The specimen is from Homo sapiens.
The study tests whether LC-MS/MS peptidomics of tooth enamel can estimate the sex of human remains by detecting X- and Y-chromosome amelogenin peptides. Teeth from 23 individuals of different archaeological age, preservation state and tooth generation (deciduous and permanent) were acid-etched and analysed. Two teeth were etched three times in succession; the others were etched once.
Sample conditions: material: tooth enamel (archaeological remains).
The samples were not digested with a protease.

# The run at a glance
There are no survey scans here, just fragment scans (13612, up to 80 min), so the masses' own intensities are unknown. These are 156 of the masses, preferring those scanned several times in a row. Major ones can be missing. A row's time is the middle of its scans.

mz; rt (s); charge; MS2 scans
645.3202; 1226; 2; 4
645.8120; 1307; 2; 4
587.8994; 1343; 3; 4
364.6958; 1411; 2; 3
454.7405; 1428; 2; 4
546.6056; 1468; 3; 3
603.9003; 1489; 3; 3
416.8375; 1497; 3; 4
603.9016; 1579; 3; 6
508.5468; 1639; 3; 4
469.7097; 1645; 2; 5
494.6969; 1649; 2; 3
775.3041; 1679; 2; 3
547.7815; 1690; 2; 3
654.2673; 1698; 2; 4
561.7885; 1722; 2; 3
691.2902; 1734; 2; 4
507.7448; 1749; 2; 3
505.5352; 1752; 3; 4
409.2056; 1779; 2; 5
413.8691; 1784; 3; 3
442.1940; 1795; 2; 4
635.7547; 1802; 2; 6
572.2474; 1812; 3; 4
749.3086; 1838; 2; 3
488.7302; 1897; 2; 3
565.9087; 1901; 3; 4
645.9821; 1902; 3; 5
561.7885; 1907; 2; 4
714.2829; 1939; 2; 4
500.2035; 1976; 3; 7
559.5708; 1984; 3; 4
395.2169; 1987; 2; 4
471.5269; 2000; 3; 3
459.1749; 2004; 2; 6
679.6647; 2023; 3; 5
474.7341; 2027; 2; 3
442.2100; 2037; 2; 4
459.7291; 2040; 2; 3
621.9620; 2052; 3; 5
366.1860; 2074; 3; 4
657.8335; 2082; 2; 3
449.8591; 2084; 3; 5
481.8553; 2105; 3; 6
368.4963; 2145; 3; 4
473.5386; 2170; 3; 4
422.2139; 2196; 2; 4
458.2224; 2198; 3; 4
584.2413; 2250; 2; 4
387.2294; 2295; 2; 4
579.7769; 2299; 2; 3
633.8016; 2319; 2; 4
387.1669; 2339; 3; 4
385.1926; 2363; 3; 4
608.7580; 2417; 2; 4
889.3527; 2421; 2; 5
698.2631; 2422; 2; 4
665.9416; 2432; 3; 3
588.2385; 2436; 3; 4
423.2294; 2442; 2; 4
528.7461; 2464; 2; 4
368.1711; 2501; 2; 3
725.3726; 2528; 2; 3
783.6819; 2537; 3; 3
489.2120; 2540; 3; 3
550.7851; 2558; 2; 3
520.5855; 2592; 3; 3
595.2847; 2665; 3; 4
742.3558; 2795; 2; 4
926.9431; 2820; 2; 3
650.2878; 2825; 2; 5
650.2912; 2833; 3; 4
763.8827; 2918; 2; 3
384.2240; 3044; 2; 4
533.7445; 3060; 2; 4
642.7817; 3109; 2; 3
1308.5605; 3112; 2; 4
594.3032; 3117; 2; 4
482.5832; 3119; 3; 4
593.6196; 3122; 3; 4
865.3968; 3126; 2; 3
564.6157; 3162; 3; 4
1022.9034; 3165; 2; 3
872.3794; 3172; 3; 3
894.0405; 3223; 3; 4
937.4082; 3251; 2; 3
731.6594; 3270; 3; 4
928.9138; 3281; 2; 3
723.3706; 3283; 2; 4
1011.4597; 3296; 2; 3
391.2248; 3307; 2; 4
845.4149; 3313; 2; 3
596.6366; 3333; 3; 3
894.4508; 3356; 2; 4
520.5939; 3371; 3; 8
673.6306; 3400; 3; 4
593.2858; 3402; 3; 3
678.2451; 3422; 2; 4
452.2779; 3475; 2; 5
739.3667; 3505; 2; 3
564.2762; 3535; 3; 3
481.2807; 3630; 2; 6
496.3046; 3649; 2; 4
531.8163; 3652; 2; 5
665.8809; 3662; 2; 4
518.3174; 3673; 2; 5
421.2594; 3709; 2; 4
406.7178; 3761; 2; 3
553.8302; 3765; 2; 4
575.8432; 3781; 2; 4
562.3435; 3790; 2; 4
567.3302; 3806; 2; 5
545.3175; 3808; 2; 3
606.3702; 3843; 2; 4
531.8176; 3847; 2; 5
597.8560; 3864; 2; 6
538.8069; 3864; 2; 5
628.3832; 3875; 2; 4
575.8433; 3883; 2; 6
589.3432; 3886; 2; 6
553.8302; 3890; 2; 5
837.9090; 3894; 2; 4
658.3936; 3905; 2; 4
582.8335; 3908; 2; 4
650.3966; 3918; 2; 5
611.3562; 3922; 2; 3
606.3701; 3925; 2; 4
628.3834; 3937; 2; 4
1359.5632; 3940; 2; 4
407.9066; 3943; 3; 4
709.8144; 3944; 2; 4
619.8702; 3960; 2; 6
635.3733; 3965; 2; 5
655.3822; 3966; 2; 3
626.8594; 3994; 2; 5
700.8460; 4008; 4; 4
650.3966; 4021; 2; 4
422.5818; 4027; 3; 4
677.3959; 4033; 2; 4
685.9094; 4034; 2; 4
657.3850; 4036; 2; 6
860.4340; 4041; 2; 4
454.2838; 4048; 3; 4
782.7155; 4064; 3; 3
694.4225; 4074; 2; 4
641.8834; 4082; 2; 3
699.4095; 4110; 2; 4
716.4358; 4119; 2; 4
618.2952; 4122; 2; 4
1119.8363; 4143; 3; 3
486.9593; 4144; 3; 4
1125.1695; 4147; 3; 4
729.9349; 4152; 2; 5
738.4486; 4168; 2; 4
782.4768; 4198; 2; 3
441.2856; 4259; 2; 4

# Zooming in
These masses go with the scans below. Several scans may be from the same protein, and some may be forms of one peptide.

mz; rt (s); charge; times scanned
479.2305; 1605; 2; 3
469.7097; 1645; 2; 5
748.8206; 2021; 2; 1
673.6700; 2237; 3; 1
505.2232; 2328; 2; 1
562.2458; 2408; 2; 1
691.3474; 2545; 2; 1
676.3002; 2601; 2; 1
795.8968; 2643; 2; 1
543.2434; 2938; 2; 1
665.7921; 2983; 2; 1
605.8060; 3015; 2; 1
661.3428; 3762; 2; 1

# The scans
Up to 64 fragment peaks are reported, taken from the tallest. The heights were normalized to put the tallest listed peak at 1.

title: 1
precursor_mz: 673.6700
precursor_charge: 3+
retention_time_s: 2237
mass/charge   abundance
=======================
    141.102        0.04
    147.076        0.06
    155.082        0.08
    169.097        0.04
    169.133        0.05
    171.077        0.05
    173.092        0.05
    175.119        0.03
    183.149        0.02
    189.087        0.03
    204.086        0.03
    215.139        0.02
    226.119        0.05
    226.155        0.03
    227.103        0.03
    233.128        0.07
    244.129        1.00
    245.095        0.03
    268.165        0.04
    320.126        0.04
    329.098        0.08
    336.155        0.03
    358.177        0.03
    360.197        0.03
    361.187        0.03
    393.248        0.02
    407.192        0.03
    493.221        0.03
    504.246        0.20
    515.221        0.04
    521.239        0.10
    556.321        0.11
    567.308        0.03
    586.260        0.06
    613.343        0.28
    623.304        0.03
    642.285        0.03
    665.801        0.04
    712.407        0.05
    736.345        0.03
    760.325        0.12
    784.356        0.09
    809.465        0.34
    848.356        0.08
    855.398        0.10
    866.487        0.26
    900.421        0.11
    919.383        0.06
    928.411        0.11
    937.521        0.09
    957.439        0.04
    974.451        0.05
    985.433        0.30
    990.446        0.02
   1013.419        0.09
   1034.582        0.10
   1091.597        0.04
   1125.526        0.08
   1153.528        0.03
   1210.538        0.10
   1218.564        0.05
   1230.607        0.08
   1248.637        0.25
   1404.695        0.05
Peak labels: y_4 (360.197), y_6 (556.321), y_7 (613.343), y_8 (712.407), y_9 (809.465), y_10 (866.487), y_11 (937.521), y_12 (1034.582), y_13 (1091.597), b_8 (760.325), b_10 (928.411), b_11 (985.433), b_11++ (493.221), b_13 (1153.528), b_14 (1210.538), a_10 (900.421), a_11 (957.439), a_13 (1125.526), internal GPA (226.119)
Likeliest peptide: SGDRGETGPAGPAGPVGPVGARG
ID confidence: 0.90
From: Collagen alpha-1(I) chain (COL1A1, P02452)

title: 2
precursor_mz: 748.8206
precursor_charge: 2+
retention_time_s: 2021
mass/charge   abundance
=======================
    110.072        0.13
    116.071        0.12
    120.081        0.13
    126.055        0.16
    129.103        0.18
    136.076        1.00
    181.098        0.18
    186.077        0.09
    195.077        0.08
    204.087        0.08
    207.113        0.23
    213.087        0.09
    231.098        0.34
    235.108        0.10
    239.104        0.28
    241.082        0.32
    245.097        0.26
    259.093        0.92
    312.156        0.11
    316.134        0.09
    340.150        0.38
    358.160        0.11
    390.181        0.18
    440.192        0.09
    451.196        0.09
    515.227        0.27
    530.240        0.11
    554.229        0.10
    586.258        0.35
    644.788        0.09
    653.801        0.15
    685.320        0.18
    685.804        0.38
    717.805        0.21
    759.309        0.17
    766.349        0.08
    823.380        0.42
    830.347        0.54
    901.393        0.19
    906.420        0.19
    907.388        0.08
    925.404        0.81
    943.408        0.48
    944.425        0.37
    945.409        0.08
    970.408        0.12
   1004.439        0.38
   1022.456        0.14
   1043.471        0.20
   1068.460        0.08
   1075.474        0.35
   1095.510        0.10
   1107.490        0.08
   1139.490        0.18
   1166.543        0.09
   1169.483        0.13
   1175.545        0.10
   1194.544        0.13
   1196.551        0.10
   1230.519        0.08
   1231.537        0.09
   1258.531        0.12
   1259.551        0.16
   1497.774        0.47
Peak labels: y_2 (239.104), y_5 (554.229), y_10 (1068.460), y_11 (1139.490), b_2 (259.093), b_3 (358.160), b_9 (943.408), b_12 (1258.531), y_10-CH4SO (1004.439), b_2-H2O (241.082), b_3-H2O (340.150), b_9-H2O (925.404), b_10-H2O (1022.456), b_11-H2O (1169.483), b_12-CH4SO (1194.544), a_2 (231.098), internal PM[Oxidation]A (316.134), immonium Y (136.076)
Likeliest peptide: EEVAGGREDPM[Oxidation]AYG
ID confidence: 0.90
From: Ameloblastin (AMBN, Q9NP70)

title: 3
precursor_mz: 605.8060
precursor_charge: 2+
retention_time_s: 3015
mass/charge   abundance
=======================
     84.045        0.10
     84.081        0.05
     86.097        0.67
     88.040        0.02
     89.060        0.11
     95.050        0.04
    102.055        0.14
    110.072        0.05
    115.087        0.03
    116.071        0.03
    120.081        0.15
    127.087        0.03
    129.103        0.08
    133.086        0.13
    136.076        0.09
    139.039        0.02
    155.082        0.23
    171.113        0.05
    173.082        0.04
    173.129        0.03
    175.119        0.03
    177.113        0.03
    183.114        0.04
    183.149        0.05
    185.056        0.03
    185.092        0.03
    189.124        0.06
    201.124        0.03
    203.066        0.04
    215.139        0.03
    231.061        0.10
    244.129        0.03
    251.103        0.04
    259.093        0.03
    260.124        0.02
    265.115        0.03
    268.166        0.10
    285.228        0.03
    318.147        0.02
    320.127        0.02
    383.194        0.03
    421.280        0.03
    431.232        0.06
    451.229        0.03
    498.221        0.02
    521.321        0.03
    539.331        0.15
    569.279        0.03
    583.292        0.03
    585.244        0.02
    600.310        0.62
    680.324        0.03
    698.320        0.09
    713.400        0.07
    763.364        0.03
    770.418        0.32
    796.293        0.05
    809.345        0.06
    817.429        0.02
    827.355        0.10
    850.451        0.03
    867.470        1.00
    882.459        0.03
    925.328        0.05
Peak labels: y_3 (260.124), y_6 (600.310), y_7 (713.400), y_8 (770.418), y_9 (867.470), b_2 (231.061), b_5 (498.221), y_9-NH3 (850.451), a_1 (88.040), a_2 (203.066), internal PG-CO (127.087), internal PG (155.082), internal GL (171.113), internal SP (185.092), internal IPG (268.166), internal DIPG (383.194), internal PGLPR (521.321), immonium L/I (86.097)
Likeliest peptide: DDIPGLPRSPSG
ID confidence: 0.99
From: Ameloblastin (AMBN, Q9NP70)

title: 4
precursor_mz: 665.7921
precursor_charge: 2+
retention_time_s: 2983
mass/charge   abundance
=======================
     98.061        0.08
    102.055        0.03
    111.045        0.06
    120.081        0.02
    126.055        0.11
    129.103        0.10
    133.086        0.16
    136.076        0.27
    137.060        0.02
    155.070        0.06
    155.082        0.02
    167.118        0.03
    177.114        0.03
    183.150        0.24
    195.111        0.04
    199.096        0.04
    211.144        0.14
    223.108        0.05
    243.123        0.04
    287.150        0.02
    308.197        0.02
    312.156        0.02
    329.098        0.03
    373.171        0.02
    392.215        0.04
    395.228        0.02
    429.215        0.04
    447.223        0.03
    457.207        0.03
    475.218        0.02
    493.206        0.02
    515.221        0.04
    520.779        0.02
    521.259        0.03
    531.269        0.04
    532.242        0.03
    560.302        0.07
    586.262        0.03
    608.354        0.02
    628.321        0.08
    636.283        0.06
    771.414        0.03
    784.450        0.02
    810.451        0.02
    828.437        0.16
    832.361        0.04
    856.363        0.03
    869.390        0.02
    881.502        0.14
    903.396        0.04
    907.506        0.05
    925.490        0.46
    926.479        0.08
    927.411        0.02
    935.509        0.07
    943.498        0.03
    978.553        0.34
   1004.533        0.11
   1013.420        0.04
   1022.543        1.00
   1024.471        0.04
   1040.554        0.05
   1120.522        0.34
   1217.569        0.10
Peak labels: y_4 (392.215), y_5 (521.259), y_6 (636.283), y_8 (856.363), b_3 (312.156), b_4 (475.218), b_5 (532.242), b_4-H2O (457.207), b_5-NH3 (515.221), a_4 (447.223), immonium E (102.055), immonium Y (136.076)
Likeliest peptide: [Gln->pyro-Glu]-QLSYGYDEKSTG
ID confidence: 0.90
From: Collagen alpha-1(I) chain (COL1A1, P02452)

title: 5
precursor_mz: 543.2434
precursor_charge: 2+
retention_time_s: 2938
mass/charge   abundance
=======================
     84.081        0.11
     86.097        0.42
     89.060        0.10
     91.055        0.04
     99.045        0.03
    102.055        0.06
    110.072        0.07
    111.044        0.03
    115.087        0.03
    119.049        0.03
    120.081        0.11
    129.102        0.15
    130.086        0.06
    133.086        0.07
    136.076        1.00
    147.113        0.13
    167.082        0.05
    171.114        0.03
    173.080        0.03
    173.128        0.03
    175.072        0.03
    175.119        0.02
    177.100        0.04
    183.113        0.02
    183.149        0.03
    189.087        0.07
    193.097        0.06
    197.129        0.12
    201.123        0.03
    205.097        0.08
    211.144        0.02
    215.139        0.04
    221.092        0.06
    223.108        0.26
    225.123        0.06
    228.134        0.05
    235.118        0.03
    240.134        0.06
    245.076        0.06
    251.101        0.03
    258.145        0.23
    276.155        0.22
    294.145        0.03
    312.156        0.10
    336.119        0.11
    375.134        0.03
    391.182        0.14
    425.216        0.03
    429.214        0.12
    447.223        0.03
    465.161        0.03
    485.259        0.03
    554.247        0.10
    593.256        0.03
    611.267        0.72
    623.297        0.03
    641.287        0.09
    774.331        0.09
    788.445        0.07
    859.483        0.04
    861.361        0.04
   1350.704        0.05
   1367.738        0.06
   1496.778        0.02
Relative to scan 4, this peptide measures about 245.10 Da lighter. Shared peaks include scan 4's b_3. Moved by the same mass: that scan's y_4 to 147.113 (y_1 here), y_5 to 276.155 (y_2 here), y_6 to 391.182 (y_3 here), y_8 to 611.267 (y_5 here).
Peak labels: y_1 (147.113), y_2 (276.155), y_3 (391.182), y_4 (554.247), y_5 (611.267), y_6 (774.331), y_7 (861.361), b_2 (225.123), b_3 (312.156), y_1-H2O (129.102), y_1-NH3 (130.086), y_2-H2O (258.145), y_5-H2O (593.256), b_3-H2O (294.145), a_2 (197.129), internal LS-CO (173.128), internal LS-H2O (183.113), internal YG-CO (193.097), internal LS (201.123), internal YG (221.092), internal SY-CO (223.108), internal DE (245.076), internal SY (251.101), internal GYD (336.119), internal GYDE (465.161), immonium K-NH3 (84.081), immonium L/I (86.097), immonium E (102.055), immonium Y (136.076)
Likeliest peptide: [Gln->pyro-Glu]-QLSYGYDEK
ID confidence: 0.99
From: Collagen alpha-1(I) chain (COL1A1, P02452)

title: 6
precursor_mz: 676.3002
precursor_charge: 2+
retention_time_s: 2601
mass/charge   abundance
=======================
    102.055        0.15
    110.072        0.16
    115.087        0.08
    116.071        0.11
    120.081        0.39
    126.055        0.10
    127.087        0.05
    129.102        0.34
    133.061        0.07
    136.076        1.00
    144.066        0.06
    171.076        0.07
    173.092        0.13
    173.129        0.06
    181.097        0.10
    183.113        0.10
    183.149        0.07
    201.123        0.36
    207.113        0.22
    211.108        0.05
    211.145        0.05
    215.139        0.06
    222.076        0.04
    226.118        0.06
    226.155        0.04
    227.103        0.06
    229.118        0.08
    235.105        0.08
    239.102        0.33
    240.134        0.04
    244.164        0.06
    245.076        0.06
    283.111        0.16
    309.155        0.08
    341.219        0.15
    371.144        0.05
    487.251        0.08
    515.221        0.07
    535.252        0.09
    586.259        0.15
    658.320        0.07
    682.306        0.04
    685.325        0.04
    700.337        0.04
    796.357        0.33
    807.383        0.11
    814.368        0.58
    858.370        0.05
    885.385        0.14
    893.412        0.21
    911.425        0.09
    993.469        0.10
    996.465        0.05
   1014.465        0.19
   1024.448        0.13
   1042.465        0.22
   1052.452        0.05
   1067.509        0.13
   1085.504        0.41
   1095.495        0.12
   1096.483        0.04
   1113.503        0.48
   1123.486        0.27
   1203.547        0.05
Peak labels: y_2 (239.102), y_10 (1052.452), y_11 (1123.486), b_2 (229.118), b_8 (814.368), b_9 (911.425), b_10 (1042.465), b_11 (1113.503), b_2-H2O (211.108), b_8-H2O (796.357), b_9-H2O (893.412), b_10-H2O (1024.448), b_11-H2O (1095.495), b_11-NH3 (1096.483), a_1 (102.055), a_2 (201.123), a_10 (1014.465), a_11 (1085.504), internal ED (245.076), immonium Y (136.076)
Likeliest peptide: EVAGGREDPMAYG
ID confidence: 0.99
From: Ameloblastin (AMBN, Q9NP70)

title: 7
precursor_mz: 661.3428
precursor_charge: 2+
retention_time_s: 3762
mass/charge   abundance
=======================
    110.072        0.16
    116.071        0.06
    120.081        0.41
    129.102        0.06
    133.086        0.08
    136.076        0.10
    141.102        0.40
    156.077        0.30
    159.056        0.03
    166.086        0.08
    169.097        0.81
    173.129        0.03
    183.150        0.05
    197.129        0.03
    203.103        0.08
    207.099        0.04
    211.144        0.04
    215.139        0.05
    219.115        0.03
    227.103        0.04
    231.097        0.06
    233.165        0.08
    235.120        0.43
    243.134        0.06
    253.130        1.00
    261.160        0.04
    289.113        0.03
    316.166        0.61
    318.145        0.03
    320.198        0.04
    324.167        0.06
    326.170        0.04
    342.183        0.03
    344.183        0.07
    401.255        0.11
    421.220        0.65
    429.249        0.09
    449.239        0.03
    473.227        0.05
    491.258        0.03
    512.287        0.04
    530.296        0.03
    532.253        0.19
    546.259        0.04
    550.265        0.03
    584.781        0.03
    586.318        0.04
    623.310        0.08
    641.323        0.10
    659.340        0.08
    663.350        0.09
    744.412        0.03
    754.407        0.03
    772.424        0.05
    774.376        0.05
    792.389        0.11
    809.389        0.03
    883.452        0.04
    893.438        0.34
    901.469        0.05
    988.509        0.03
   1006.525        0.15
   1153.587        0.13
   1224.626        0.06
Peak labels: y_1 (156.077), y_2 (253.130), y_3 (324.167), y_4 (421.220), y_5 (550.265), y_6 (663.350), y_7 (792.389), y_8 (893.438), y_9 (1006.525), y_10 (1153.587), y_11 (1224.626), b_2 (169.097), b_3 (316.166), b_4 (429.249), b_5 (530.296), b_6 (659.340), b_7 (772.424), b_8 (901.469), y_2-H2O (235.120), y_5-H2O (532.253), y_7-H2O (774.376), y_9-H2O (988.509), b_5-H2O (512.287), b_7-H2O (754.407), b_8-H2O (883.452), a_2 (141.102), a_4 (401.255), internal LT-H2O (197.129), internal TE-CO (203.103), internal LT (215.139), internal AF (219.115), internal EP (227.103), internal TE (231.097), internal FL-CO (233.165), internal EL (243.134), internal FL (261.160), internal LTE-H2O (326.170), internal LTE (344.183), internal TELE (473.227), immonium H (110.072), immonium F (120.081)
Likeliest peptide: PAFLTELEPAPH
ID confidence: 0.99
From: Ameloblastin (AMBN, Q9NP70)

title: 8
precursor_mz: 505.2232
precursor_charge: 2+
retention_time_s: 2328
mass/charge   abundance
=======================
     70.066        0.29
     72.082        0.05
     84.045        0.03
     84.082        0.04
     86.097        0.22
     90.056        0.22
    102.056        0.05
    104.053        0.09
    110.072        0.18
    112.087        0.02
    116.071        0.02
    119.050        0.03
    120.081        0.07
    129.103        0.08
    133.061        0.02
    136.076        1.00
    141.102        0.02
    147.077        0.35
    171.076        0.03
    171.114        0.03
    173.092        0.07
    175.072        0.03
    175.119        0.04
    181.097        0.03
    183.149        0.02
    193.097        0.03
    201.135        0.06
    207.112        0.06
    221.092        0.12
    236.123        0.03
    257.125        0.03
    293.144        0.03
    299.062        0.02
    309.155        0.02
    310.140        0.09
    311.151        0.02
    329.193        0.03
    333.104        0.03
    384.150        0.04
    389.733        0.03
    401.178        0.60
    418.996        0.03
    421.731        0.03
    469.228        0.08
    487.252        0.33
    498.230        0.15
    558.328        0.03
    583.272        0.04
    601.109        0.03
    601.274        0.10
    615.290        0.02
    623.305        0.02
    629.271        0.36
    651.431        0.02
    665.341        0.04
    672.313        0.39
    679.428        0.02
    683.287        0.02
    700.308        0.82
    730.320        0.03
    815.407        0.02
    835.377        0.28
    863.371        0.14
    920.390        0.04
Peak labels: y_1 (90.056), y_2 (147.077), y_3 (310.140), b_3 (401.178), b_4 (498.230), b_5 (629.271), b_6 (700.308), b_7 (863.371), b_8 (920.390), b_3-NH3 (384.150), b_6-NH3 (683.287), a_5 (601.274), a_6 (672.313), a_7 (835.377), internal YG-CO (193.097), internal YG (221.092), immonium P (70.066), immonium E-H2O (84.045), immonium E (102.056), immonium M (104.053), immonium R-NH3 (112.087), immonium Y (136.076)
Likeliest peptide: REDPMAYGA
ID confidence: 0.99
From: Ameloblastin (AMBN, Q9NP70)

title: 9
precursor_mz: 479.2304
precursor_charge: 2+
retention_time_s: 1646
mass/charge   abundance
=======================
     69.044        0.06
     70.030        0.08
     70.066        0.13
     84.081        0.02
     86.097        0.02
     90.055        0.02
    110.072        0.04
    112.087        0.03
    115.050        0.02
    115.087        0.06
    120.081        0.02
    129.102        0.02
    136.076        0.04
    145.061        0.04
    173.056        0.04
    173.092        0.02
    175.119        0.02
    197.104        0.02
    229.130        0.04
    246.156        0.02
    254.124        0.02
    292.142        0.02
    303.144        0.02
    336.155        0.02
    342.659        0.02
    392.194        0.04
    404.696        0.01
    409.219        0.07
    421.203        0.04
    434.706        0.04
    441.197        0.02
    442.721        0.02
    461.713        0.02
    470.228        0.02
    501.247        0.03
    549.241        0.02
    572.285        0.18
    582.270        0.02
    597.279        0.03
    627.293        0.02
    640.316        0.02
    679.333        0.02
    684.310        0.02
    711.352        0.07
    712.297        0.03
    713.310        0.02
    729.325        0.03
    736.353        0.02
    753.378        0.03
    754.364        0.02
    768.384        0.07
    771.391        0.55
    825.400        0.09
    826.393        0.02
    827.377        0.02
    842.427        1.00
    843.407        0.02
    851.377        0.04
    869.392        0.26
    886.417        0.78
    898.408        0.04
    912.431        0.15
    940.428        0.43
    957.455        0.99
Peak labels: y_1 (90.055), y_2 (246.156), y_3 (409.219), y_4 (572.285), y_7 (842.427), b_2 (173.056), b_5 (549.241), b_7++ (434.706), y_2-NH3 (229.130), y_3-NH3 (392.194), y_5-NH3 (711.352), y_6-NH3 (768.384), y_7-NH3 (825.400), b_7-NH3 (851.377), a_2 (145.061), parent-H2O++ (470.228), parent (957.455), immonium R-NH3 (112.087), immonium Y (136.076)
Likeliest peptide: DGGRYYRA
ID confidence: 0.99
From: Collagen alpha-1(I) chain (COL1A1, P02452)

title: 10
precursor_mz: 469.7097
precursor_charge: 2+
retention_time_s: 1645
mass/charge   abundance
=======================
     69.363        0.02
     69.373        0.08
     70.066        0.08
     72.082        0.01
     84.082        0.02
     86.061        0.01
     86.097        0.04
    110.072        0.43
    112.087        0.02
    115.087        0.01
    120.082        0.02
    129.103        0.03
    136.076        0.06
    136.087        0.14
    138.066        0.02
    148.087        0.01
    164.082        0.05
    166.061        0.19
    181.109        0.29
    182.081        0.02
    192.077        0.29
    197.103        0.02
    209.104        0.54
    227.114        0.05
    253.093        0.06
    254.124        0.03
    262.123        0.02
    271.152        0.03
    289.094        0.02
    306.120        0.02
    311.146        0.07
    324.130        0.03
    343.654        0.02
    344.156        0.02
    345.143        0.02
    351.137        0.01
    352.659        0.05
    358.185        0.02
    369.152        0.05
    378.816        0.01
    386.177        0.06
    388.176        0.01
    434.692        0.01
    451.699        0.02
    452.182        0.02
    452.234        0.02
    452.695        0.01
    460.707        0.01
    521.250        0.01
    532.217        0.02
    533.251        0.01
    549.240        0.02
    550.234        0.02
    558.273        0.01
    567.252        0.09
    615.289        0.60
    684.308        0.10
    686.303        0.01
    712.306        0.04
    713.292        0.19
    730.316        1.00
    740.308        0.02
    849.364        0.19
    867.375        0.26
Peak labels: y_1 (182.081), y_2 (345.143), y_4 (558.273), y_5 (615.289), y_6 (730.316), y_7 (867.375), b_2 (209.104), b_3 (324.130), y_6-H2O (712.306), y_6-NH3 (713.292), y_7-H2O (849.364), b_3-H2O (306.120), b_7-NH3 (740.308), a_2 (181.109), parent-H2O++ (460.707), internal HD (253.093), internal GGR (271.152), internal DGGR (386.177), immonium H (110.072), immonium R-NH3 (112.087), immonium Y (136.076)
Likeliest peptide: AHDGGRYY
ID confidence: 0.99
From: Collagen alpha-1(I) chain (COL1A1, P02452)

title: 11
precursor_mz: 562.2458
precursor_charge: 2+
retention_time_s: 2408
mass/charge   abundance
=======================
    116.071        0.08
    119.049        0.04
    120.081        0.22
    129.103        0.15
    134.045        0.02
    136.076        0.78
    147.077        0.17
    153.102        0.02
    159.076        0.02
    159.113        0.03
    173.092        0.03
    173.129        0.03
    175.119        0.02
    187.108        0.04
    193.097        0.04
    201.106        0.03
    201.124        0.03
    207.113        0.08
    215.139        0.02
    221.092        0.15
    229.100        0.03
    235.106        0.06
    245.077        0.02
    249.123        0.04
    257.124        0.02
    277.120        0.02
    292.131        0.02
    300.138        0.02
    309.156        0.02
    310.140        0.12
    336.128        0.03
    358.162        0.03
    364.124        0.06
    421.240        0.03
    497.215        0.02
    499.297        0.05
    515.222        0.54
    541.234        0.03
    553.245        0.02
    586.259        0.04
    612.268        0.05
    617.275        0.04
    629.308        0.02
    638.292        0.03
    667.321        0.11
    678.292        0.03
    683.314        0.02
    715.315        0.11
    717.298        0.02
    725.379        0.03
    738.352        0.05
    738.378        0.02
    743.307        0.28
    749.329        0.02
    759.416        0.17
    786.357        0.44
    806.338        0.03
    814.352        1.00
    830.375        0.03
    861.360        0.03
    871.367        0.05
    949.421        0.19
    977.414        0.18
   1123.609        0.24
Compared with scan 8, this peptide measures about 114.05 Da heavier. Recurring here: that scan's y_2 and y_3. Moved by the same mass: that scan's b_3 to 515.222 (b_5 here), b_4 to 612.268 (b_6 here), b_6 to 814.352 (b_8 here), b_7 to 977.414 (b_9 here).
Peak labels: y_2 (147.077), y_3 (310.140), b_5 (515.222), b_6 (612.268), b_8 (814.352), b_9 (977.414), y_3-H2O (292.131), b_5-H2O (497.215), a_8 (786.357), a_9 (949.421), parent-H2O++ (553.245), internal YG-CO (193.097), internal PM-CO (201.106), internal AY-CO (207.113), internal YG (221.092), internal PM (229.100), internal AY (235.106), internal ED (245.077), internal PMA (300.138), immonium Y (136.076)
Likeliest peptide: GGREDPMAYGA
ID confidence: 0.99
From: Ameloblastin (AMBN, Q9NP70)

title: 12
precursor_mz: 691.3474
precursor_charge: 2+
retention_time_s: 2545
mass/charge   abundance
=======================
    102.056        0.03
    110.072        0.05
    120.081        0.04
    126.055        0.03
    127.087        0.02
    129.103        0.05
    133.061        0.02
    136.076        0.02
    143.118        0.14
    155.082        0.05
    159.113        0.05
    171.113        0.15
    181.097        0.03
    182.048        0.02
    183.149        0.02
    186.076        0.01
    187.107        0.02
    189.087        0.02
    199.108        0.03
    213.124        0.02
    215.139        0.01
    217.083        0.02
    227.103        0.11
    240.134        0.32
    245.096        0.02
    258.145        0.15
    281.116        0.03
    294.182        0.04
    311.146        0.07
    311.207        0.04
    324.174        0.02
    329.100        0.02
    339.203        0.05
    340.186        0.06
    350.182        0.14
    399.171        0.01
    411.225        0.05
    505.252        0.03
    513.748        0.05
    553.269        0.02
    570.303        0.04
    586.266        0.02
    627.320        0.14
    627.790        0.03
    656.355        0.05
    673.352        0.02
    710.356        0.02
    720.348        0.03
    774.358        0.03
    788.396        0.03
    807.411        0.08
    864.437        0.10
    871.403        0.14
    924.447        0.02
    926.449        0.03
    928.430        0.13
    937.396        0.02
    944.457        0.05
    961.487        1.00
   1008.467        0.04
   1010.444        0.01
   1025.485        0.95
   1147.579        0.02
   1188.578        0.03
Peak labels: y_6 (570.303), y_7 (627.320), y_8 (774.358), y_9 (871.403), y_10 (928.430), y_11 (1025.485), b_2 (171.113), b_3 (258.145), y_6-NH3 (553.269), y_8-CH4SO (710.356), y_9-CH4SO (807.411), y_10-CH4SO (864.437), y_11-CH4SO (961.487), y_11-NH3 (1008.467), b_3-H2O (240.134), b_4-H2O (339.203), a_2 (143.118), internal PG-CO (127.087), internal PG (155.082), internal SV-CO (159.113), internal SV (187.107), internal PM[Oxidation] (245.096), internal PGPM[Oxidation] (399.171)
Likeliest peptide: GISVPGPM[Oxidation]GPSGPRG
ID confidence: 0.99
From: Collagen alpha-1(I) chain (COL1A1, P02452)

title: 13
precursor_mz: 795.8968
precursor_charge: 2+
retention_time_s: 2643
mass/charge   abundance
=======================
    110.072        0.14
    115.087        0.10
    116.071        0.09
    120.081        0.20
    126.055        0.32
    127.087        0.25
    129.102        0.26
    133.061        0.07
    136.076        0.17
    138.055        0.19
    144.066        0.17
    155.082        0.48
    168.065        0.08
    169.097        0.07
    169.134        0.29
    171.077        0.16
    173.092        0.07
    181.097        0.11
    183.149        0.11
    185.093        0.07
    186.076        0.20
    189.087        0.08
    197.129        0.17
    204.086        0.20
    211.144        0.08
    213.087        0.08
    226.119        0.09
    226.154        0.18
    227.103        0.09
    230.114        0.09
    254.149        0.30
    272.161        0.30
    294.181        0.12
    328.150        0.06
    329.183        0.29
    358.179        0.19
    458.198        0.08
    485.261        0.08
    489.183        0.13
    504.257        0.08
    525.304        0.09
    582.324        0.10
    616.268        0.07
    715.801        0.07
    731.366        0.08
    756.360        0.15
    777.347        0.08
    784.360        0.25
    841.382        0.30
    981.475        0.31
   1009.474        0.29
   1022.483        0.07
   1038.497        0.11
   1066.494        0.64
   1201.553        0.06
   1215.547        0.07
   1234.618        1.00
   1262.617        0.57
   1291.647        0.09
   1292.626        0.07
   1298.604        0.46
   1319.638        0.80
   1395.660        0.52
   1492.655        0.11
Peak labels: y_3 (272.161), y_4 (329.183), y_6 (525.304), y_7 (582.324), b_4 (458.198), b_6 (616.268), b_8 (784.360), b_9 (841.382), b_11 (1009.474), b_12 (1066.494), b_14 (1262.617), b_15 (1319.638), y_3-H2O (254.149), a_8 (756.360), a_11 (981.475), a_12 (1038.497), a_14 (1234.618), a_15 (1291.647), internal GPA (226.119)
Likeliest peptide: DRGETGPAGPAGPVGPVG
ID confidence: 0.90
From: Collagen alpha-1(I) chain (COL1A1, P02452)

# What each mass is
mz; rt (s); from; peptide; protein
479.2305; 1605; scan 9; DGGRYYRA; COL1A1
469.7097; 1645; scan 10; AHDGGRYY; COL1A1
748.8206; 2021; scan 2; EEVAGGREDPM[Oxidation]AYG; AMBN
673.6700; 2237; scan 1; SGDRGETGPAGPAGPVGPVGARG; COL1A1
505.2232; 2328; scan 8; REDPMAYGA; AMBN
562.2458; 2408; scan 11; GGREDPMAYGA; AMBN
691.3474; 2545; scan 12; GISVPGPM[Oxidation]GPSGPRG; COL1A1
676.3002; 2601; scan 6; EVAGGREDPMAYG; AMBN
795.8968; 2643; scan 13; DRGETGPAGPAGPVGPVG; COL1A1
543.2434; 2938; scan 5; [Gln->pyro-Glu]-QLSYGYDEK; COL1A1
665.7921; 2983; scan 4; [Gln->pyro-Glu]-QLSYGYDEKSTG; COL1A1
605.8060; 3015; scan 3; DDIPGLPRSPSG; AMBN
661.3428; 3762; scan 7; PAFLTELEPAPH; AMBN

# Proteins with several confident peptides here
- Scans 1, 4, 5, 9, 10, 12 and 13: 7 peptides of Collagen alpha-1(I) chain (COL1A1, P02452). These scans cover residues 162-188, 1063-1085 and 1209-1218 of its 1464 residues.
- Scans 2, 3, 6, 7, 8 and 11: 6 peptides of Ameloblastin (AMBN, Q9NP70). These scans cover residues 263-277, 339-350 and 359-370 of its 447 residues.